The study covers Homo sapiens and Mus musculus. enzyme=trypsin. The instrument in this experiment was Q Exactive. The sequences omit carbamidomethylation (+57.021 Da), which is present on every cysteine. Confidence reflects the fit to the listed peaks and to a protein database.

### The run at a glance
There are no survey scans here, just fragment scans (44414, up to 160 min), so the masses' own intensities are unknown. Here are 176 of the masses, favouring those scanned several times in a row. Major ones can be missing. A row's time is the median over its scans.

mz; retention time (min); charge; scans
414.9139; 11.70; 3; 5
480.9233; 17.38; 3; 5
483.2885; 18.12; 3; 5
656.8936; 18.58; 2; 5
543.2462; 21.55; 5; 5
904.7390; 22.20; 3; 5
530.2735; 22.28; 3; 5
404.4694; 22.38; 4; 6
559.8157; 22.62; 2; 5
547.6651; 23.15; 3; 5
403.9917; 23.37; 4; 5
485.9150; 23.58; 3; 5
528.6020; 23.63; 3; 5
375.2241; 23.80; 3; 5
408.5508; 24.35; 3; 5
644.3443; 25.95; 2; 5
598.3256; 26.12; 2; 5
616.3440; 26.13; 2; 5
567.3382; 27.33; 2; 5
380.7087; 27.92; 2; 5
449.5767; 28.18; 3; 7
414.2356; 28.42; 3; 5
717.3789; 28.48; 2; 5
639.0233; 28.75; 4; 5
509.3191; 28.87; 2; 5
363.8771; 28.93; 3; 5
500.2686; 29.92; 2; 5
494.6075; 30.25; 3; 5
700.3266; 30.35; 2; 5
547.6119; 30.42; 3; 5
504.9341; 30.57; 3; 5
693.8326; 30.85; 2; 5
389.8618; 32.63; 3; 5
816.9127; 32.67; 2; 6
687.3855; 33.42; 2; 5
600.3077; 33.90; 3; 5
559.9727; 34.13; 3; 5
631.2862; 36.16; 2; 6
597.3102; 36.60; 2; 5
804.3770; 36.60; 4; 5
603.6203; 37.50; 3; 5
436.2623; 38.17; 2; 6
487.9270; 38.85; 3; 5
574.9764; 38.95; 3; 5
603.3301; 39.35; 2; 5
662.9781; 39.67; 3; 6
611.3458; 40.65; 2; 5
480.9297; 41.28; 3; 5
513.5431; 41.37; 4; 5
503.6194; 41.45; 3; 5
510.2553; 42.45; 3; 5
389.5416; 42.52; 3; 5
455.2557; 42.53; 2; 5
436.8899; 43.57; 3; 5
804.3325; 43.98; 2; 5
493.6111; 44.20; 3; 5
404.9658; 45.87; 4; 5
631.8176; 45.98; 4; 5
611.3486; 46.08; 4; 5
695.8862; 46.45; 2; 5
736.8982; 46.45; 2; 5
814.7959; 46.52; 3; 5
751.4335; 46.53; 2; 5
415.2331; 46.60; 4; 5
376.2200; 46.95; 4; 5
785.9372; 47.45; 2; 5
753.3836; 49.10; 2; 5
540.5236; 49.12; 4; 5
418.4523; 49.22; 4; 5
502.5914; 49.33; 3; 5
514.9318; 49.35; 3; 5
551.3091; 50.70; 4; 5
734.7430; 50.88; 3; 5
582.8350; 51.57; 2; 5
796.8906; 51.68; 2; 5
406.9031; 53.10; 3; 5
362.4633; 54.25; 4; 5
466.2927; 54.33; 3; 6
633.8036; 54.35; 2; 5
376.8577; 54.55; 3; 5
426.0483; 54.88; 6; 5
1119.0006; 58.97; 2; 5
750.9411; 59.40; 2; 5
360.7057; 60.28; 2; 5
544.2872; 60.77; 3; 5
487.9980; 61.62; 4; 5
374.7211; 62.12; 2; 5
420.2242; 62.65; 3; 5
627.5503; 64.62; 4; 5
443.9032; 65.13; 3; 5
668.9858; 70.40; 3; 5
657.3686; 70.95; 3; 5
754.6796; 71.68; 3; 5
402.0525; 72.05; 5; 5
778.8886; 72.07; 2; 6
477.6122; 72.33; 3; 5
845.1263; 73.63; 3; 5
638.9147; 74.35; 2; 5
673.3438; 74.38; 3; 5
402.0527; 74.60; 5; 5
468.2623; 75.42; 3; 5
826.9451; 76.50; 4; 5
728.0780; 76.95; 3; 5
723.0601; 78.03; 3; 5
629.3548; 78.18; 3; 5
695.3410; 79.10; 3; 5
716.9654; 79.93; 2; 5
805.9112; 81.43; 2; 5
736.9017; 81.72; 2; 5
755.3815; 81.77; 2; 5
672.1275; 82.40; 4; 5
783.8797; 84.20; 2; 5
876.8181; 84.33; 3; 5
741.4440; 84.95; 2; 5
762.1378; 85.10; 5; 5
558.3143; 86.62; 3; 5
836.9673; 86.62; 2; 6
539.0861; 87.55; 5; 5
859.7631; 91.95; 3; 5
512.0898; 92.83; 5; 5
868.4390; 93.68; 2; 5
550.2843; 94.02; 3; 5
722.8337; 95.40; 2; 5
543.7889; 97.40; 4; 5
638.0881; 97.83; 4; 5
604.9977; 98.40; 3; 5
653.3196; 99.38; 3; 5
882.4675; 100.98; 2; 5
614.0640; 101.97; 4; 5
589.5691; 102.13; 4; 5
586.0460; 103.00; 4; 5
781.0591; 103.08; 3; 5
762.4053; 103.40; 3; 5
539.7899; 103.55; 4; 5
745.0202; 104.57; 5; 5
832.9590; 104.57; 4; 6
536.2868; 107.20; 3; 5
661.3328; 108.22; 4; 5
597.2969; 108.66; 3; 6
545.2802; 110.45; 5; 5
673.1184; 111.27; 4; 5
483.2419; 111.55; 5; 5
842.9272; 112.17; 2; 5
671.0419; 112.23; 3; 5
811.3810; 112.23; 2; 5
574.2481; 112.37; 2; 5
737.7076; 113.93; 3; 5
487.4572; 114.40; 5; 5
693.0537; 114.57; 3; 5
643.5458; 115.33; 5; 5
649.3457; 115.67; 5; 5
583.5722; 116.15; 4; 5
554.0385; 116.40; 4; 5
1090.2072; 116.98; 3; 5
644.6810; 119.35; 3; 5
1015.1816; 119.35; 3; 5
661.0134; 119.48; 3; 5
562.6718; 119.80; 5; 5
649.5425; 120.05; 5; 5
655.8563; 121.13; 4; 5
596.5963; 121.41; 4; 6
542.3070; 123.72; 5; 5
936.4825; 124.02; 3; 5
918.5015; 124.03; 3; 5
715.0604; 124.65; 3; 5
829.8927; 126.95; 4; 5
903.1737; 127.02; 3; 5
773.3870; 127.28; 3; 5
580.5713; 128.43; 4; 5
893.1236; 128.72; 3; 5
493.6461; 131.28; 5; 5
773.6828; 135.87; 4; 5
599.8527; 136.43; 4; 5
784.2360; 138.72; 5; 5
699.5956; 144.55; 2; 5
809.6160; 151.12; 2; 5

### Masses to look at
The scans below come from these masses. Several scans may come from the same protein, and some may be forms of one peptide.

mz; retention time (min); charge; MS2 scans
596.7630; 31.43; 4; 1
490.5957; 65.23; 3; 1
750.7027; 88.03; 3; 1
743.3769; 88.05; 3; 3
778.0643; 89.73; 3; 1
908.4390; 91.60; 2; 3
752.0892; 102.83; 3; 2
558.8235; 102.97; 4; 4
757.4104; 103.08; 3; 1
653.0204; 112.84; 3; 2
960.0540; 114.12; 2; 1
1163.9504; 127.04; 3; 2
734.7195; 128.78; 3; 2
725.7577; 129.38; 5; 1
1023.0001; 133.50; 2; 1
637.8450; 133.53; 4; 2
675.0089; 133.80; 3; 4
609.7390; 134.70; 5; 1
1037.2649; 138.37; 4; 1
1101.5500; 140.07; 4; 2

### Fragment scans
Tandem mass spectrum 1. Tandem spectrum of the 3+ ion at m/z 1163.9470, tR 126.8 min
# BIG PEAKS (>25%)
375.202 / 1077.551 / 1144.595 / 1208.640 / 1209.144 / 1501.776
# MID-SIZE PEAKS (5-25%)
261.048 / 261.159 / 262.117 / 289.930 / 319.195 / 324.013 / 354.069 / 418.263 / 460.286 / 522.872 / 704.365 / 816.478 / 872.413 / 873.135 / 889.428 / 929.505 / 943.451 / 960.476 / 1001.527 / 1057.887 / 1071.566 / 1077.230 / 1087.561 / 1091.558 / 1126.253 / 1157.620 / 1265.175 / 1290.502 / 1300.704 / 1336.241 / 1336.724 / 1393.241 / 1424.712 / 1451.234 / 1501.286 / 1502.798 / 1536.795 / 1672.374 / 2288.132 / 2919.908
Peak annotations:
319.20  y3 +TAK
418.26  y4 +V
1077.55  y10
1144.60  y21(2+)
1208.64  y22(2+) +K
1265.18  y23(2+) +I
1300.70  y24(2+) +A
1336.24  y25(2+) +A
1393.24  y26(2+) +N
1501.29  y28(2+) +TD
261.16  b2 +IF
375.20  b3 +N
704.37  b6 +ITD
889.43  b8 +NA
960.48  b9 +A
1087.56  y20-NH3(2+)
872.41  b8-NH3
943.45  b9-NH3
1536.80  b15-NH3
1157.62  precursor-H2O(3+)
262.12  int FN
1209.14  y22(2+) 13C
1501.78  y28(2+) 13C
Rank 1: IFNITDNAAIKPGTPLYAAHFRPGQYVDVTAK via the M+1 peak
Confidence: strong
Source protein: Large ribosomal subunit protein uL3m (MRPL3, P09001)

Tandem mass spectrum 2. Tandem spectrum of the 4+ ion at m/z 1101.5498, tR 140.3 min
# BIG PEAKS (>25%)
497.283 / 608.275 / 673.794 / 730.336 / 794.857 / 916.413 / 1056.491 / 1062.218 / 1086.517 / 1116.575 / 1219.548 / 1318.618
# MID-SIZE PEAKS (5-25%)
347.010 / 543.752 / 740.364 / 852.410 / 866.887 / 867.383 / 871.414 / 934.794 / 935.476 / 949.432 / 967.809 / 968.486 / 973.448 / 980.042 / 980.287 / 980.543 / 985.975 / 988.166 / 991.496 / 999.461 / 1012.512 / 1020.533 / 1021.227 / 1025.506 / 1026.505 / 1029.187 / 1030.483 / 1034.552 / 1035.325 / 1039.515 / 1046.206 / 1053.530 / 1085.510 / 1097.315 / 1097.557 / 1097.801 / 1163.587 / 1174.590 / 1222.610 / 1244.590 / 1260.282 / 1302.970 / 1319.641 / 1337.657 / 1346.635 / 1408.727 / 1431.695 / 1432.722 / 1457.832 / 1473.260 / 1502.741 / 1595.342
Peak annotations:
497.28  y5
740.36  y7 +NE
871.41  y8 +M
999.46  y9 +Q
1056.49  y10 +G
1219.55  y11 +Y
1318.62  y12 +V
1431.70  y13 +L
1502.74  y14 +A
1116.58  y21(2+)
949.43  b8
1086.52  b9 +H
543.75  b9(2+)
608.28  b10(2+) +E
673.79  b11(2+) +M
730.34  b12(2+) +I
794.86  b13(2+) +E
866.89  b15(2+) +SG
916.41  b16(2+) +V
1337.66  b24(2+)
934.79  b25(3+) +K
967.81  b26(3+) +V
991.50  b27(3+) +A
1029.19  b28(3+) +L
1062.22  b29(3+) +V
1302.97  b35(3+)
867.38  b15(2+) 13C
Rank 1: TREGNDLYHEMIESGVINLKDATSKVALVYGQMNEPPGAR
Confidence: very strong
Source protein: ATP synthase F(1) complex subunit beta, mitochondrial (ATP5F1B, P06576)

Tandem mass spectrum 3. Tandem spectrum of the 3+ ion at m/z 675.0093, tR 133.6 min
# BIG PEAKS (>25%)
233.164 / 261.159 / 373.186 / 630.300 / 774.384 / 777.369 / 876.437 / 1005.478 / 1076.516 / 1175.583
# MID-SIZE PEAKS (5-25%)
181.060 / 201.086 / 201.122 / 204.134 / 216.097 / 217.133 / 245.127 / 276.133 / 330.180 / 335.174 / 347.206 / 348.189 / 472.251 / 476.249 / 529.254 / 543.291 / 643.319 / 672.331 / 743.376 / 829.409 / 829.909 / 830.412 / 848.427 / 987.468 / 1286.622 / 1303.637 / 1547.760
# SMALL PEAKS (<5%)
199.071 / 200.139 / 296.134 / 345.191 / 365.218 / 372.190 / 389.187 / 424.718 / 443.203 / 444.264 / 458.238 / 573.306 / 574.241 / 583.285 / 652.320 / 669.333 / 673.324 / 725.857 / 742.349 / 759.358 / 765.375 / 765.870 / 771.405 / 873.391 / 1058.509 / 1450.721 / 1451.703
Peak annotations:
204.13  y2 +GK
335.17  y3 +M
529.25  y5 +GH
630.30  y6 +T
777.37  y7 +F
389.19  y7(2+)
876.44  y8 +V
1005.48  y9 +E
1076.52  y10 +A
1175.58  y11 +V
1303.64  y12 +Q
652.32  y12(2+)
1450.72  y13 +F
725.86  y13(2+)
1547.76  y14 +P
774.38  y14(2+)
261.16  b2 +FL
348.19  b3 +S
476.25  b4 +Q
573.31  b5 +P
848.43  b7 +FQ
759.36  y7-H2O
987.47  y9-H2O
1058.51  y10-H2O
1286.62  y12-NH3
643.32  y12-H2O(2+)
765.38  y14-H2O(2+)
765.87  y14-NH3(2+)
829.41  y15-H2O(2+)
330.18  b3-H2O
458.24  b4-H2O
830.41  b7-H2O
233.16  a2
669.33  precursor-NH3(3+)
201.09  int AE
201.12  int LS
216.10  int SQ
217.13  int PF-CO
245.13  int PF
276.13  int FQ
296.13  int TGH
373.19  int QPF
443.20  int FTGH
472.25  int PFQV
543.29  int PFQVA
672.33  int PFQVAE
829.91  y15-H2O(2+) 13C
Rank 1: FLSQPFQVAEVFTGHMGK
Confidence: very strong
Source protein: ATP synthase F(1) complex subunit beta, mitochondrial (ATP5F1B, P06576)

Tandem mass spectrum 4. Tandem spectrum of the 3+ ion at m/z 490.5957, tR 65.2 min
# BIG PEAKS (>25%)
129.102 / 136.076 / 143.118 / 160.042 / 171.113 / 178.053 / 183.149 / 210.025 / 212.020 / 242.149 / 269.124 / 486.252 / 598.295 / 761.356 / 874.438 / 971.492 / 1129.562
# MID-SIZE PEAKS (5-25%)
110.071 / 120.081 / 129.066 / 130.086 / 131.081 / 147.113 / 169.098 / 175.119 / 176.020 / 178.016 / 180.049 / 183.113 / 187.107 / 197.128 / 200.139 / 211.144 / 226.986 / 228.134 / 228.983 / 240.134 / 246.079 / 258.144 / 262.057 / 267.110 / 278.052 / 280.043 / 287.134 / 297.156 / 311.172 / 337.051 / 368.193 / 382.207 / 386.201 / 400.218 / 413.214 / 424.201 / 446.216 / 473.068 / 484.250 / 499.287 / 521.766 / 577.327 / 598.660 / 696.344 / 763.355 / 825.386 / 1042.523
Peak annotations:
147.11  y1 +K
413.21  y3 +HE
484.25  y4 +A
598.30  y5 +N
761.36  y6 +Y
874.44  y7 +I
971.49  y8 +P
486.25  y8(2+)
1042.52  y9 +A
521.77  y9(2+)
1129.56  y10 +S
171.11  b2 +IG
242.15  b3 +A
499.29  b6 +VSA
129.10  y1-H2O
130.09  y1-NH3
258.14  y2-H2O
143.12  a2
129.07  int GA
169.10  int AP
183.15  int PI-CO
187.11  int VS
211.14  int PI
228.13  int GAV
267.11  int HE
696.34  int PIYNAH
110.07  immonium H
136.08  immonium Y
Rank 1: IGAVSAPIYNAHEK
Confidence: very strong
Source protein: von Willebrand factor A domain-containing protein 8 (VWA8, A3KMH1)

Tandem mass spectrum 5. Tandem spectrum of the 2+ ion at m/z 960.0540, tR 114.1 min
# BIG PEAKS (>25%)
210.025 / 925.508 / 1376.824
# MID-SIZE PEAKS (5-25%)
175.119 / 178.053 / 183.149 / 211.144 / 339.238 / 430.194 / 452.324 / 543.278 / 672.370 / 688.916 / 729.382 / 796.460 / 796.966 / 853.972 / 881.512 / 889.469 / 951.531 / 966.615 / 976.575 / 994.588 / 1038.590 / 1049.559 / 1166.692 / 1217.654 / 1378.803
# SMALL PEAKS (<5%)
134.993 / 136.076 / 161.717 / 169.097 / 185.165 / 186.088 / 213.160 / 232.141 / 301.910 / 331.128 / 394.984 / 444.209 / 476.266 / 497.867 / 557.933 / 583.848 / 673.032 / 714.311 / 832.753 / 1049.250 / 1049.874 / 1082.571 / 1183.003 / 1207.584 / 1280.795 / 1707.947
Peak annotations:
175.12  y1 +R
232.14  y2 +G
672.37  y6
729.38  y7 +G
925.51  y9 +PV
1038.59  y10 +I
1166.69  y11 +K
583.85  y11(2+)
1376.82  y13 +PI
688.92  y13(2+)
796.46  y16(2+) +SGA
853.97  y17(2+) +D
213.16  b2 +VL
543.28  b6
881.51  b9 +PIK
994.59  b10 +I
976.58  b10-H2O
185.17  a2
951.53  precursor-NH3(2+)
169.10  int AP
183.15  int PI-CO
211.14  int PI
339.24  int PIK
452.32  int PIKI
796.97  y16(2+) 13C
Rank 1: VLDSGAPIKIPVGPETLGR
Confidence: very strong
Source protein: ATP synthase F(1) complex subunit beta, mitochondrial (ATP5F1B, P06576)

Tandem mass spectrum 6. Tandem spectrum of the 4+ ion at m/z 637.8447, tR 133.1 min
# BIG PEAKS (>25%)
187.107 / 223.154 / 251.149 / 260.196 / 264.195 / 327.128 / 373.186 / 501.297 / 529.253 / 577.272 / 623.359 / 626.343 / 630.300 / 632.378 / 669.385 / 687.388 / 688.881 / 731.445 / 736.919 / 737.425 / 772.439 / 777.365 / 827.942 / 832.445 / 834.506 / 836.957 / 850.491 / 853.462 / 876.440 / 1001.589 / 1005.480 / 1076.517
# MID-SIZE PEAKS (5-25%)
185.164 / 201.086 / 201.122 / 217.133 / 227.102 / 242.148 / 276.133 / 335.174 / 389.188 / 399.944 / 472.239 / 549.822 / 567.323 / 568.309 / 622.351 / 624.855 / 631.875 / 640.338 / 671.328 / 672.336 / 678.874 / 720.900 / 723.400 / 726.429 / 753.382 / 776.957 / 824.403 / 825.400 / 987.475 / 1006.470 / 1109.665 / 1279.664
Against scan 3, the neutral mass is about 525.34 Da heavier. The peaks in common include scan 3's y3, y5, y6, y7, y7(2+), y8, y9 and y10. Moved by the same mass: that scan's b4 to 1001.59 (b8 here).
Peak annotations:
335.17  y3 +MGK
529.25  y5 +GH
630.30  y6 +T
777.37  y7 +F
389.19  y7(2+)
876.44  y8 +V
1005.48  y9 +E
1076.52  y10 +A
1001.59  b8
501.30  b8(2+)
549.82  b9(2+) +P
623.36  b10(2+) +F
687.39  b11(2+) +Q
736.92  b12(2+) +V
772.44  b13(2+) +A
836.96  b14(2+) +E
187.11  y2-NH3
987.48  y9-H2O
678.87  b11-NH3(2+)
373.19  int QPF
672.34  int PFQVAE
737.43  b12(2+) 13C
Rank 1: KIQRFLSQPFQVAEVFTGHMGK
Confidence: very strong
Source protein: ATP synthase F(1) complex subunit beta, mitochondrial (ATP5F1B, P06576)

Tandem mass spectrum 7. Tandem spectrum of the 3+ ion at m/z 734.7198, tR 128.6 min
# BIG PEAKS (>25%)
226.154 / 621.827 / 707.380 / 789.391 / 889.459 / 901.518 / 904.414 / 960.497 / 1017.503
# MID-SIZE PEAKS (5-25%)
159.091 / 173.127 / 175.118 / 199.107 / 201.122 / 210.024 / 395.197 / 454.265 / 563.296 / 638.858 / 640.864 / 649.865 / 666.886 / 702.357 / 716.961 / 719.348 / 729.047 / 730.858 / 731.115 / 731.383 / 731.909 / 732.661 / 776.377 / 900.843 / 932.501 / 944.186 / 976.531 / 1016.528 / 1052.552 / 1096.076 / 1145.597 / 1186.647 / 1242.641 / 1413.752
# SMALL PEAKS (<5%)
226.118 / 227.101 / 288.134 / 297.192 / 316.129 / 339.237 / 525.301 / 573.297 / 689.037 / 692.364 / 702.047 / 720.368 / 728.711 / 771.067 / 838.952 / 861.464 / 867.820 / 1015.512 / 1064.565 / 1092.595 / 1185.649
Peak annotations:
175.12  y1 +R
563.30  y4 +EMK
789.39  y6 +PE
395.20  y6(2+)
904.41  y7 +D
1017.50  y8 +L
1145.60  y9 +K
573.30  y9(2+)
1242.64  y10 +P
621.83  y10(2+)
719.35  b5
776.38  b6 +G
889.46  b7 +L
960.50  b8 +A
1185.65  b10 +PK
649.87  b11(2+) +L
1413.75  b12 +D
707.38  b12(2+)
932.50  y16-H2O(2+)
640.86  b11-H2O(2+)
861.46  a7
728.71  precursor-H2O(3+)
729.05  precursor-NH3(3+)
199.11  int PE-CO
226.15  int PK
227.10  int PE
297.19  int APK
339.24  int PKL
454.27  int PKLD
Rank 1: [Acetyl]-MFRIEGLAPKLDPEEMKR
Confidence: very strong
Source protein: Mitochondrial import receptor subunit TOM5 homolog (TOMM5, Q8N4H5)

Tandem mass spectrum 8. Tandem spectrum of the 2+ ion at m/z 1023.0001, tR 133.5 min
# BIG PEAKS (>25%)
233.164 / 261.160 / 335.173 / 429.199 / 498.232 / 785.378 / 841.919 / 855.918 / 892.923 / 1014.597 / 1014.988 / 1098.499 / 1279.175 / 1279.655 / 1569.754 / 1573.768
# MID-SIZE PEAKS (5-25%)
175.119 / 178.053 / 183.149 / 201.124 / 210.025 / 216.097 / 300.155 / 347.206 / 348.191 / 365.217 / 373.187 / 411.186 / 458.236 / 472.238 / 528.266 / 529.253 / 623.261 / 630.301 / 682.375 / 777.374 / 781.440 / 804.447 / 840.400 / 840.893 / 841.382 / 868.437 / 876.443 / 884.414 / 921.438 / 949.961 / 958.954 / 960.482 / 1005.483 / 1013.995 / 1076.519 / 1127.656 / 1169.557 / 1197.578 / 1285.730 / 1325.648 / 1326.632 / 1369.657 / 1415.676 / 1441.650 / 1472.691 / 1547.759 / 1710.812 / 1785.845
Against scan 3, the neutral mass is about 21.98 Da heavier. Shared peaks include scan 3's b2, b3, y3, y5, y6, y7 and y8. Shifted by that mass, divided by the ion's charge: scan 3's y10 to 1098.50, y11 to 1197.58, y13 to 1472.69, y14 to 1569.75, y14(2+) to 785.38.
Peak annotations:
335.17  y3 +MGK
472.24  y4 +H
529.25  y5 +G
630.30  y6 +T
777.37  y7 +F
876.44  y8 +V
1098.50  y10 +AE[Cation:Na]
1197.58  y11 +V
1325.65  y12 +Q
1472.69  y13 +F
1569.75  y14 +P
785.38  y14(2+)
892.92  y16(2+) +SQ
261.16  b2 +FL
348.19  b3 +S
1169.56  b10
1415.68  b12 +VF
1573.77  b14 +TG
1710.81  b15 +H
855.92  b15(2+)
921.44  b16(2+) +M
949.96  b17(2+) +G
840.40  y15-H2O(2+)
840.89  y15-NH3(2+)
884.41  y16-NH3(2+)
458.24  b4-H2O
233.16  a2
1014.00  precursor-H2O(2+)
201.12  int LS
216.10  int SQ
373.19  int QPF
Rank 1: FLSQPFQVAEVFTGHMGK + a sodium ion in place of a proton (+21.982 Da) (site open)
Confidence: strong
Source protein: ATP synthase F(1) complex subunit beta, mitochondrial (ATP5F1B, P06576)

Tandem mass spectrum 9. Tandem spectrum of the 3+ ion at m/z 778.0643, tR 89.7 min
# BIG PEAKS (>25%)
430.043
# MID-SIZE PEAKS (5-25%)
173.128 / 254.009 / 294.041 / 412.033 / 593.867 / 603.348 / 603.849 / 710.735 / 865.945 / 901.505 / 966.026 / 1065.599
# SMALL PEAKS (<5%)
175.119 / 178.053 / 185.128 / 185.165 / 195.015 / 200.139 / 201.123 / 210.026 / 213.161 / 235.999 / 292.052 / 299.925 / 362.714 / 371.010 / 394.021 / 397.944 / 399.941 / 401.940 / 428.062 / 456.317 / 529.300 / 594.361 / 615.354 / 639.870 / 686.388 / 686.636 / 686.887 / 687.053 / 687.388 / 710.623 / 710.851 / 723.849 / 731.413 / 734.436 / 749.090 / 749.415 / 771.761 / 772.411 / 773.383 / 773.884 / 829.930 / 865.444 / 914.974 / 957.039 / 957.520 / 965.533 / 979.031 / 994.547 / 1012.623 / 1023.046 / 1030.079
Peak annotations:
175.12  y1 +R
362.71  y7(2+)
723.85  y13(2+)
773.38  y14(2+) +V
829.93  y15(2+) +L
865.44  y16(2+) +A
914.97  y17(2+) +V
979.03  y18(2+) +K
773.88  y14(2+) 13C
865.95  y16(2+) 13C
Rank 1: DATSKVALVYGQMNEPPGARAR via the M+1 peak
Confidence: strong
Source protein: ATP synthase F(1) complex subunit beta, mitochondrial (ATP5F1B, P06576)

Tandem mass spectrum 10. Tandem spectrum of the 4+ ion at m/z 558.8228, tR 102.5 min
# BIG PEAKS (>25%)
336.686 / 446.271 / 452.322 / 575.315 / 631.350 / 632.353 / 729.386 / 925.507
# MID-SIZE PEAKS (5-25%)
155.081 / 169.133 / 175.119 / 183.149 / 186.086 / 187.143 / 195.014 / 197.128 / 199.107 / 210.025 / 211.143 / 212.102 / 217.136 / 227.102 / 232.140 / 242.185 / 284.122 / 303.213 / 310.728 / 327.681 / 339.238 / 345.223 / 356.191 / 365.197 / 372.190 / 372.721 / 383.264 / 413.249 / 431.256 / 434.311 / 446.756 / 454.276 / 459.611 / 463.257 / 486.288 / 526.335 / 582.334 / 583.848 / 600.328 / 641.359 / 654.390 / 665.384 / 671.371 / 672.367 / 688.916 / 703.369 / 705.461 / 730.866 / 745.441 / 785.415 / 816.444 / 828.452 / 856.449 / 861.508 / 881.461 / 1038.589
Against scan 5, the neutral mass is about 313.17 Da heavier. Recurring here: that scan's y1, y2, y6, y7, y9, y10, y11(2+) and y13(2+). Moved by the same mass: that scan's b2 to 526.34 (b5 here), b6 to 856.45 (b9 here).
Peak annotations:
175.12  y1 +R
232.14  y2 +G
345.22  y3 +L
446.27  y4 +T
575.32  y5 +E
672.37  y6 +P
336.69  y6(2+)
729.39  y7 +G
365.20  y7(2+)
828.45  y8 +V
925.51  y9 +P
463.26  y9(2+)
1038.59  y10 +I
583.85  y11(2+) +K
688.92  y13(2+) +PI
459.61  y13(3+)
186.09  b2 +GQ
413.25  b4 +KV
526.34  b5 +L
641.36  b6 +D
785.42  b8 +SG
856.45  b9 +A
654.39  b13(2+)
327.68  y6-H2O(2+)
155.08  int GP
169.13  int PV-CO
183.15  int PI-CO
197.13  int PV
199.11  int PE-CO
211.14  int PI
227.10  int PE
242.19  int IK
284.12  int GPE
339.24  int PIK
452.32  int PIKI
Rank 1: GQKVLDSGAPIKIPVGPETLGR
Confidence: very strong
Source protein: ATP synthase F(1) complex subunit beta, mitochondrial (ATP5F1B, P06576)

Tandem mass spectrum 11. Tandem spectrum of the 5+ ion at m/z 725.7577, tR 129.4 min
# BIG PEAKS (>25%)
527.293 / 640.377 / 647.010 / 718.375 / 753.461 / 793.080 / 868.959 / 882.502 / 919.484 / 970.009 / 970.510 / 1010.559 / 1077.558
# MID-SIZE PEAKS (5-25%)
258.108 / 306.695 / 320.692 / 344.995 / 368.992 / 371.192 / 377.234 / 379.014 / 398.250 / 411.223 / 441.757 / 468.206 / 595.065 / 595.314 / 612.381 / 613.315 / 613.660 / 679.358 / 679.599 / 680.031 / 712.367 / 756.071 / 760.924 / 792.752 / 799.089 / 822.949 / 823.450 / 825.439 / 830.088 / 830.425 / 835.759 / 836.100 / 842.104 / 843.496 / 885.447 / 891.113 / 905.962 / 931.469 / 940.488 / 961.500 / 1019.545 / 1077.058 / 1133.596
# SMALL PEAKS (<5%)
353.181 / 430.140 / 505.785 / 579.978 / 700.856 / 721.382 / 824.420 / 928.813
Peak annotations: no ion series assigned
Rank 1: no peptide assigned

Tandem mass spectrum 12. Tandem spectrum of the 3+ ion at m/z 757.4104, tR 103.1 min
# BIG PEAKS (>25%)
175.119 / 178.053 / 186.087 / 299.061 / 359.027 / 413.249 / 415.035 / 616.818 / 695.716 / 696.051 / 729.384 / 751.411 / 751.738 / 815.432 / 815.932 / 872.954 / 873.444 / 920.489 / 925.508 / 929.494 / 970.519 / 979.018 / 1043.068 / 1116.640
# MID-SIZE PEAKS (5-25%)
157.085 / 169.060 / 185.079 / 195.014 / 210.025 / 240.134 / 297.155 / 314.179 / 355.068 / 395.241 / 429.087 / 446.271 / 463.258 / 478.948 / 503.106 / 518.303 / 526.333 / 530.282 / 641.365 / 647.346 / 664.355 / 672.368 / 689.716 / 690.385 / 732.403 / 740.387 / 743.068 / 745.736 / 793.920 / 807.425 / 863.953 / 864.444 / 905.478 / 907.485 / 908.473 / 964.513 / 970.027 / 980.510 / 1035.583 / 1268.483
Peak annotations: no ion series assigned
Rank 1: not identified

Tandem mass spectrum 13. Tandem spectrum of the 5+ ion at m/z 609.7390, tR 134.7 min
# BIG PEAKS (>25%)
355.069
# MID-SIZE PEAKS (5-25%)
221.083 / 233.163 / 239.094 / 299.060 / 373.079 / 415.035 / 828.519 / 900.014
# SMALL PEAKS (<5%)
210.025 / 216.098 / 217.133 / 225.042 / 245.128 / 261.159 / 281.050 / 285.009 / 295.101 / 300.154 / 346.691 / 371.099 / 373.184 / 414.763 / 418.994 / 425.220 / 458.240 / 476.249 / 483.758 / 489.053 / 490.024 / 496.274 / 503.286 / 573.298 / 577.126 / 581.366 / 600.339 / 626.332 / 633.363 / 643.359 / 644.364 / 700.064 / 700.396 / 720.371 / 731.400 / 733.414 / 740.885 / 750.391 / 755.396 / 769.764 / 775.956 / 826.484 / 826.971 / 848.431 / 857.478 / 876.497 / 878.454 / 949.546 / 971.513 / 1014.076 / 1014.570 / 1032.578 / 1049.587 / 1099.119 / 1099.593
Compared with scan 3, the neutral mass is about 1021.65 Da heavier. The peaks in common include scan 3's b2, b4, b5 and b7. Shifted by that mass, divided by the ion's charge: scan 3's y7(2+) to 900.01 (y16(2+) here).
Peak annotations:
828.52  y7
414.76  y7(2+)
775.96  y14(2+)
826.48  y15(2+) +T
900.01  y16(2+) +F
600.34  y16(3+)
949.55  y17(2+) +V
633.36  y17(3+)
1014.08  y18(2+) +E
1049.59  y19(2+) +A
700.06  y19(3+)
1099.12  y20(2+) +V
261.16  b2 +FL
476.25  b4 +SQ
573.30  b5 +P
720.37  b6 +F
848.43  b7 +Q
458.24  b4-H2O
233.16  a2
300.15  int VAE
373.18  int QPF
700.40  y19(3+) 13C
1014.57  y18(2+) 13C
Rank 1: FLSQPFQVAEVFTGHMGKLVPLKETIK
Confidence: strong
Source protein: ATP synthase F(1) complex subunit beta, mitochondrial (ATP5F1B, P06576)

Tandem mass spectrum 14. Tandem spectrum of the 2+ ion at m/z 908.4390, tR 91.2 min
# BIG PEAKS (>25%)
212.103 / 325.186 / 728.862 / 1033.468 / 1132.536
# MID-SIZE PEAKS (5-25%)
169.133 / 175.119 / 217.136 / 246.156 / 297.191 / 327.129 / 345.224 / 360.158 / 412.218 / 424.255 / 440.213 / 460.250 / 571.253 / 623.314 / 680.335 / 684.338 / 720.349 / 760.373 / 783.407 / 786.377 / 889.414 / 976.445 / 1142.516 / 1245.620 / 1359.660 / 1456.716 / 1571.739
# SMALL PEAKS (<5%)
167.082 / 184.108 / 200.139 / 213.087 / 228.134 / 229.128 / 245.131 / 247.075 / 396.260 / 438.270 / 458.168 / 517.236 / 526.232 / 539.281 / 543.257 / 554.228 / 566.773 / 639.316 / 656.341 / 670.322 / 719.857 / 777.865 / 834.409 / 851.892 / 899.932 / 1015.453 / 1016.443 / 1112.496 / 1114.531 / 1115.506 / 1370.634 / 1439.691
Peak annotations:
175.12  y1 +R
246.16  y2 +A
345.22  y3 +V
460.25  y4 +D
623.31  y5 +Y
760.37  y6 +H
889.41  y7 +E
976.45  y8 +S
1033.47  y9 +G
517.24  y9(2+)
1132.54  y10 +V
566.77  y10(2+)
1245.62  y11 +I
1359.66  y12 +N
680.34  y12(2+)
1456.72  y13 +P
728.86  y13(2+)
1571.74  y14 +D
786.38  y14(2+)
851.89  y15(2+) +M
245.13  b2 +IM
360.16  b3 +D
571.25  b5 +PN
684.34  b6 +I
783.41  b7 +V
229.13  y2-NH3
1015.45  y9-H2O
1016.44  y9-NH3
1114.53  y10-H2O
1115.51  y10-NH3
1439.69  y13-NH3
719.86  y13-H2O(2+)
720.35  y13-NH3(2+)
777.87  y14-NH3(2+)
554.23  b5-NH3
217.14  a2
543.26  a5
656.34  a6
899.93  precursor-NH3(2+)
184.11  int PN-CO
200.14  int NI-CO
212.10  int PN
213.09  int DP
228.13  int NI
247.08  int MD
325.19  int PNI
327.13  int DPN
424.26  int PNIV
440.21  int DPNI
458.17  int MDPN
Rank 1: IMDPNIVGSEHYDVAR
Confidence: very strong
Source protein: ATP synthase F(1) complex subunit beta, mitochondrial (ATP5F1B, P06576)

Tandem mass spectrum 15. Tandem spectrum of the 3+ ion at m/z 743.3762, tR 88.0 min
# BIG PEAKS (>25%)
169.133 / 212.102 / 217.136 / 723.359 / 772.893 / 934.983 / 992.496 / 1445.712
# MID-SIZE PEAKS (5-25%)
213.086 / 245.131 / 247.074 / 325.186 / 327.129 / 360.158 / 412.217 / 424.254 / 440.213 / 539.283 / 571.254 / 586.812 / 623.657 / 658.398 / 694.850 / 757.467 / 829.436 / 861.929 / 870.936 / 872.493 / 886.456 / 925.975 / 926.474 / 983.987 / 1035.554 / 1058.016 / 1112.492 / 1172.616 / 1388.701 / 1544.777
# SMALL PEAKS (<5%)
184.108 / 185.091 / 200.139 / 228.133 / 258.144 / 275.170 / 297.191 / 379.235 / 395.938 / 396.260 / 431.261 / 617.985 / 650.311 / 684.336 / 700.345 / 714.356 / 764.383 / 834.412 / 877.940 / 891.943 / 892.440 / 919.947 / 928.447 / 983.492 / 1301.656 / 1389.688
Compared with scan 14, this peptide measures about 412.24 Da heavier. Shared peaks include that scan's b2, b3, b5 and b6. Moved by the same mass: that scan's y2 to 658.40 (y6 here), y3 to 757.47 (y7 here), y4 to 872.49 (y8 here), y5 to 1035.55 (y9 here), y6 to 1172.62 (y10 here).
Peak annotations:
275.17  y2 +QK
431.26  y4 +GV
658.40  y6 +AR
757.47  y7 +V
379.24  y7(2+)
872.49  y8 +D
1035.55  y9 +Y
1172.62  y10 +H
586.81  y10(2+)
1301.66  y11 +E
1388.70  y12 +S
694.85  y12(2+)
1445.71  y13 +G
723.36  y13(2+)
1544.78  y14 +V
772.89  y14(2+)
829.44  y15(2+) +I
886.46  y16(2+) +N
934.98  y17(2+) +P
623.66  y17(3+)
992.50  y18(2+) +D
1058.02  y19(2+) +M
245.13  b2 +IM
360.16  b3 +D
571.25  b5 +PN
684.34  b6 +I
258.14  y2-NH3
714.36  y13-H2O(2+)
764.38  y14-NH3(2+)
877.94  y16-NH3(2+)
925.98  y17-H2O(2+)
926.47  y17-NH3(2+)
983.49  y18-H2O(2+)
983.99  y18-NH3(2+)
217.14  a2
184.11  int PN-CO
185.09  int DP-CO
200.14  int NI-CO
212.10  int PN
213.09  int DP
228.13  int NI
247.07  int MD
325.19  int PNI
327.13  int DPN
424.25  int PNIV
440.21  int DPNI
Rank 1: IMDPNIVGSEHYDVARGVQK
Confidence: very strong
Source protein: ATP synthase F(1) complex subunit beta, mitochondrial (ATP5F1B, P06576)

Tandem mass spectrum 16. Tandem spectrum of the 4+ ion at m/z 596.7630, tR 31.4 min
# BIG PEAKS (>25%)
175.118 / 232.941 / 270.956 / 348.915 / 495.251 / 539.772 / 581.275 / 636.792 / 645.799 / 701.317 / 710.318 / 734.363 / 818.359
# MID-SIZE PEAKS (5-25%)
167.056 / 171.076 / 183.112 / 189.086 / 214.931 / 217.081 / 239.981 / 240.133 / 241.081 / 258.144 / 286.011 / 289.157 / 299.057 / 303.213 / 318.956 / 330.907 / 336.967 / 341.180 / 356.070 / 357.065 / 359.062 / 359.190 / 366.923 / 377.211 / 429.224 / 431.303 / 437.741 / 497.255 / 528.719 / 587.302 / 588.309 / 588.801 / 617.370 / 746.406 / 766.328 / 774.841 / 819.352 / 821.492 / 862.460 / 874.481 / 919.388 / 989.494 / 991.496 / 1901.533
Peak annotations:
175.12  y1 +R
303.21  y2 +K
431.30  y3 +K
617.37  y5 +GE
746.41  y6 +E
874.48  y7 +Q
437.74  y7(2+)
989.49  y8 +D
495.25  y8(2+)
581.28  y10(2+) +GD
645.80  y11(2+) +E
710.32  y12(2+) +E
774.84  y13(2+) +E
818.36  y14(2+) +S
919.39  y16(2+) +SD
258.14  b3 +TGV
359.19  b4 +T
429.22  y7-NH3(2+)
636.79  y11-H2O(2+)
701.32  y12-H2O(2+)
766.33  y13-NH3(2+)
240.13  b3-H2O
341.18  b4-H2O
171.08  int TS-H2O
189.09  int TS
217.08  int SE
Rank 1: TGVTSTSDSEEEGDDQEGEKKR
Confidence: very strong
Source protein: PC4 and SFRS1-interacting protein (PSIP1, O75475)

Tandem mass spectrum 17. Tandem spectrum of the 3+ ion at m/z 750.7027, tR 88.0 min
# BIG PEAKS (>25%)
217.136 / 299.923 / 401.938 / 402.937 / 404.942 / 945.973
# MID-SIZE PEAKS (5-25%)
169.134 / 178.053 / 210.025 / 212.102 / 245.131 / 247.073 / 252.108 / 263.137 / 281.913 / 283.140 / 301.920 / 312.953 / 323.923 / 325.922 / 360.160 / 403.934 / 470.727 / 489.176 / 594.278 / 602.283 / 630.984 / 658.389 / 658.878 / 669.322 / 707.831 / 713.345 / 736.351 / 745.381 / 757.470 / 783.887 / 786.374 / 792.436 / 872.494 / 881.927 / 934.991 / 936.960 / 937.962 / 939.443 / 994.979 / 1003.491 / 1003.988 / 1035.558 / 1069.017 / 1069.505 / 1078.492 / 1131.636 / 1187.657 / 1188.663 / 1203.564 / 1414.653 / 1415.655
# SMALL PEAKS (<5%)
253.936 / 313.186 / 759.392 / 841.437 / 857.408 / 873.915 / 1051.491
Peak annotations:
658.39  y6
757.47  y7 +V
872.49  y8 +D
1035.56  y9 +Y
783.89  y14(2+)
945.97  y17(2+) +PNI
630.98  y17(3+)
1003.49  y18(2+) +D
1069.02  y19(2+) +M
245.13  b2 +IM
360.16  b3 +D
1078.49  b10
936.96  y17-H2O(2+)
994.98  y18-NH3(2+)
217.14  a2
1003.99  y18(2+) 13C
Rank 1: IMDPNIVGSEHYDVARGVQK with a sodium ion in place of a proton (+21.982 Da) (unlocalised)
Confidence: weak
Source protein: ATP synthase F(1) complex subunit beta, mitochondrial (ATP5F1B, P06576), if the peptide is right

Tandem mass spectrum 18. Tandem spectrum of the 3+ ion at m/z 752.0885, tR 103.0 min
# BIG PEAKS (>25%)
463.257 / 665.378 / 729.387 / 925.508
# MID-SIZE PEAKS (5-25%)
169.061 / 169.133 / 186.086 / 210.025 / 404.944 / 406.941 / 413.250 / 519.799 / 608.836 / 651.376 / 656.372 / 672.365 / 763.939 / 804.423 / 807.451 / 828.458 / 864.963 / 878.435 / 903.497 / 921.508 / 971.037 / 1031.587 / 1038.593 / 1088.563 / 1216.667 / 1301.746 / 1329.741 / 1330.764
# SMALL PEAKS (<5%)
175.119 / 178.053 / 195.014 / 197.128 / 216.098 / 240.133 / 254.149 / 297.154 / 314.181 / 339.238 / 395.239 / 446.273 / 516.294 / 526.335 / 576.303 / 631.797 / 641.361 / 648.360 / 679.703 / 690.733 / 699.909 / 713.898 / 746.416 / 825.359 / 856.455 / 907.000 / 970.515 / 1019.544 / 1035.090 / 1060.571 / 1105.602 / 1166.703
Peak annotations: no ion series assigned
Rank 1: unidentified

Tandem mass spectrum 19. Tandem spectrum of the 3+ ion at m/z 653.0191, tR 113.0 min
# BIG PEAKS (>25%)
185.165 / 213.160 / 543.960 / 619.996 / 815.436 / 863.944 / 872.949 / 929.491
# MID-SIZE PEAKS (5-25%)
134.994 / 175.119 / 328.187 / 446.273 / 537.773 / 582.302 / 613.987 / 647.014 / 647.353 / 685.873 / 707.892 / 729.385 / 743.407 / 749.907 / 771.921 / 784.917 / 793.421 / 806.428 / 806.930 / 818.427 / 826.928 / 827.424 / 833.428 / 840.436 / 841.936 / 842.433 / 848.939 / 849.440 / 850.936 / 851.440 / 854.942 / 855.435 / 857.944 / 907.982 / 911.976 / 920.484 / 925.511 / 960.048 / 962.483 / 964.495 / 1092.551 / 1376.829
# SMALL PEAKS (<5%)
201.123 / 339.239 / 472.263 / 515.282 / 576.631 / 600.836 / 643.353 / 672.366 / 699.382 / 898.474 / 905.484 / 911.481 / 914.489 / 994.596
Peak annotations: no ion series assigned
Rank 1: no peptide assigned

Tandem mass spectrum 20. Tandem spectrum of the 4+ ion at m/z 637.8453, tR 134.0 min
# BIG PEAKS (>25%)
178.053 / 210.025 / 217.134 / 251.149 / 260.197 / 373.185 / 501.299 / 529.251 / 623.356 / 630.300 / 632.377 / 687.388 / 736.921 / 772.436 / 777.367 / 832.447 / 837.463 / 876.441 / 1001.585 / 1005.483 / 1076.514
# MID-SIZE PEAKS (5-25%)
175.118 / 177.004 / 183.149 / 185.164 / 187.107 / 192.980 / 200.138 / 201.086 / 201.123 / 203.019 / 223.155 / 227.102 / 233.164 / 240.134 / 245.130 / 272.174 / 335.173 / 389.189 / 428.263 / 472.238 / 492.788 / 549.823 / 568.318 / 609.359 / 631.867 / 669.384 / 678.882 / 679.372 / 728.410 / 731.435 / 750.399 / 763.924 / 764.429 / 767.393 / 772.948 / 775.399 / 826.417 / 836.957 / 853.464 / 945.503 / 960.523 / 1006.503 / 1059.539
The same precursor as scan 6. Shared peaks include scan 6's y3, y5, y6, y7, y7(2+), y8, y9 and y10.
Peak annotations:
335.17  y3 +MGK
472.24  y4 +H
529.25  y5 +G
630.30  y6 +T
777.37  y7 +F
389.19  y7(2+)
876.44  y8 +V
1005.48  y9 +E
1076.51  y10 +A
1001.59  b8
501.30  b8(2+)
549.82  b9(2+) +P
623.36  b10(2+) +F
687.39  b11(2+) +Q
736.92  b12(2+) +V
772.44  b13(2+) +A
836.96  b14(2+) +E
187.11  y2-NH3
428.26  b7-H2O(2+)
492.79  b8-NH3(2+)
678.88  b11-NH3(2+)
728.41  b12-NH3(2+)
763.92  b13-NH3(2+)
201.09  int AE
201.12  int LS
373.19  int QPF
764.43  b13-NH3(2+) 13C
837.46  b14(2+) 13C
Rank 1: KIQRFLSQPFQVAEVFTGHMGK
Confidence: very strong
Source protein: ATP synthase F(1) complex subunit beta, mitochondrial (ATP5F1B, P06576)

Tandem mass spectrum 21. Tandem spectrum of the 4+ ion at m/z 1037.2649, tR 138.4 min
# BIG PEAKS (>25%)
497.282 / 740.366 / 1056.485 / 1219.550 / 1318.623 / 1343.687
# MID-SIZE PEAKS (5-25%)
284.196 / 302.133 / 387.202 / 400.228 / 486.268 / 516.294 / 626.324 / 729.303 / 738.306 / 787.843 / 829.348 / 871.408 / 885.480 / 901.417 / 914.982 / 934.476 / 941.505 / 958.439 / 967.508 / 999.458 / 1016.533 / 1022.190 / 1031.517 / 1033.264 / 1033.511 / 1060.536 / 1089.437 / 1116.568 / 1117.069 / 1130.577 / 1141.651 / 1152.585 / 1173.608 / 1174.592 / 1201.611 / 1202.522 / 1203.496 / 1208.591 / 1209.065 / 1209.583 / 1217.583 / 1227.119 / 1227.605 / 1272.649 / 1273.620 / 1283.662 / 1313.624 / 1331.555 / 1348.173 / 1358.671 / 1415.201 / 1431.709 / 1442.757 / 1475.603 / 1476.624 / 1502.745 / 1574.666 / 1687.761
Against scan 2, the neutral mass is about 257.14 Da lighter. Shared peaks include scan 2's y8, y9, y10, y11, y12, y13, y14 and y21(2+). Shifted by that mass, divided by the ion's charge: that scan's b15(2+) to 738.31 (b13(2+) here), b16(2+) to 787.84 (b14(2+) here), b24(2+) to 1209.07 (b22(2+) here).
Peak annotations:
400.23  y4
497.28  y5 +P
626.32  y6 +E
740.37  y7 +N
871.41  y8 +M
999.46  y9 +Q
1056.49  y10 +G
1219.55  y11 +Y
1318.62  y12 +V
1431.71  y13 +L
1502.75  y14 +A
1116.57  y21(2+)
829.35  b7
1089.44  b9 +EM
1202.52  b10 +I
1331.56  b11 +E
1475.60  b13 +SG
738.31  b13(2+)
1574.67  b14 +V
787.84  b14(2+)
1687.76  b15 +I
901.42  b16(2+) +N
1209.07  b22(2+)
729.30  b13-H2O(2+)
1313.62  b24-H2O(2+)
284.20  int VAL
1117.07  y21(2+) 13C
Rank 1: EGNDLYHEMIESGVINLKDATSKVALVYGQMNEPPGAR
Confidence: very strong
Source protein: ATP synthase F(1) complex subunit beta, mitochondrial (ATP5F1B, P06576)
Looks chimeric with: FVPFAAVAAANCINIPLMR, charge 2, m/z 1038.05; its peaks: y4 516.29, y8 1016.53, y9 1130.58, y10 1201.61, y11 1272.65, y12 1343.69, y13 1442.76

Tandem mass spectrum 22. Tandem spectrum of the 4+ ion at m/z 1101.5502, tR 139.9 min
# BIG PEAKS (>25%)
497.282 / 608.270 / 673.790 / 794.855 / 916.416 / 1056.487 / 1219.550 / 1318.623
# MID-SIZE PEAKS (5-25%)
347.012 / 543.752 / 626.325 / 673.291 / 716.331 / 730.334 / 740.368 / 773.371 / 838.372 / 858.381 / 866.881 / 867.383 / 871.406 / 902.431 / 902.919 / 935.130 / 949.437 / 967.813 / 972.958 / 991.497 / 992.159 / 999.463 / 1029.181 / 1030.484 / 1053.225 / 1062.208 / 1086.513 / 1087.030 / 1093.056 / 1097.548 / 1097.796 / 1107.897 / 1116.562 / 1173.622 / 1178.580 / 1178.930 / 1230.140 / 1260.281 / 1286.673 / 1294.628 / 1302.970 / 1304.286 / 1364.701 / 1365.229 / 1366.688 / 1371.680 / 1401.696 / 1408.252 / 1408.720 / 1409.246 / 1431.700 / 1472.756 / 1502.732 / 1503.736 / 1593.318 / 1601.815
The same precursor as scan 2 and at about the same time. Recurring here: that scan's y8, y9, y10, y11, y12, y13, y14 and y21(2+).
Peak annotations:
497.28  y5
626.33  y6 +E
740.37  y7 +N
871.41  y8 +M
999.46  y9 +Q
1056.49  y10 +G
1219.55  y11 +Y
1318.62  y12 +V
1431.70  y13 +L
1502.73  y14 +A
1601.82  y15 +V
1116.56  y21(2+)
1230.14  y23(2+) +NL
1286.67  y24(2+) +I
1408.25  y27(2+) +SGV
1472.76  y28(2+) +E
673.29  b6
949.44  b8 +LY
543.75  b9(2+) +H
608.27  b10(2+) +E
673.79  b11(2+) +M
730.33  b12(2+) +I
794.86  b13(2+) +E
838.37  b14(2+) +S
866.88  b15(2+) +G
916.42  b16(2+) +V
972.96  b17(2+) +I
1401.70  b25(2+)
967.81  b26(3+) +V
991.50  b27(3+) +A
1029.18  b28(3+) +L
1062.21  b29(3+) +V
1302.97  b35(3+)
858.38  b15-NH3(2+)
867.38  b15(2+) 13C
1503.74  y14 13C
Rank 1: TREGNDLYHEMIESGVINLKDATSKVALVYGQMNEPPGAR
Confidence: very strong
Source protein: ATP synthase F(1) complex subunit beta, mitochondrial (ATP5F1B, P06576)

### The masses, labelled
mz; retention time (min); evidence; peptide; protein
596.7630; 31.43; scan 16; TGVTSTSDSEEEGDDQEGEKKR; PSIP1
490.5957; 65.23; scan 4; IGAVSAPIYNAHEK; VWA8
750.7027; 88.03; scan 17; IMDPNIVGSEHYDVARGVQK with a sodium ion in place of a proton (+21.982 Da); the site is not settled (only a guess); ATP5F1B, if the peptide is right
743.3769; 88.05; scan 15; IMDPNIVGSEHYDVARGVQK; ATP5F1B
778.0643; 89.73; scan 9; DATSKVALVYGQMNEPPGARAR via the M+1 peak; ATP5F1B
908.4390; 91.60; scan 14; IMDPNIVGSEHYDVAR; ATP5F1B
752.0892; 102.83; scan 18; unknown; -
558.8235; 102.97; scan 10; GQKVLDSGAPIKIPVGPETLGR; ATP5F1B
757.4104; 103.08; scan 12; unknown; -
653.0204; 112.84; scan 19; unknown; -
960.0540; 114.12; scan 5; VLDSGAPIKIPVGPETLGR; ATP5F1B
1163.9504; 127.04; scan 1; IFNITDNAAIKPGTPLYAAHFRPGQYVDVTAK via the M+1 peak; MRPL3
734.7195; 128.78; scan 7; [Acetyl]-MFRIEGLAPKLDPEEMKR; TOMM5
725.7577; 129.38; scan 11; unknown; -
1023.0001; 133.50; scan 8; FLSQPFQVAEVFTGHMGK, carrying a sodium ion in place of a proton (+21.982 Da) at an undetermined site; ATP5F1B
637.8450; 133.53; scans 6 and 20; KIQRFLSQPFQVAEVFTGHMGK; ATP5F1B
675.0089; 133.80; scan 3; FLSQPFQVAEVFTGHMGK; ATP5F1B
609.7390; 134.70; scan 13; FLSQPFQVAEVFTGHMGKLVPLKETIK; ATP5F1B
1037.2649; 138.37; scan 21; EGNDLYHEMIESGVINLKDATSKVALVYGQMNEPPGAR; ATP5F1B
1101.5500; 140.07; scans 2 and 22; TREGNDLYHEMIESGVINLKDATSKVALVYGQMNEPPGAR; ATP5F1B

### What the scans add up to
- Scans 2, 3, 5, 6, 8, 9, 10, 13, 14, 15, 20, 21 and 22: 10 peptides of ATP synthase F(1) complex subunit beta, mitochondrial (ATP5F1B, P06576). These scans cover residues 122-143, 240-281, 407-426 and 459-489 of its 529 residues. Scan 17 may belong here too.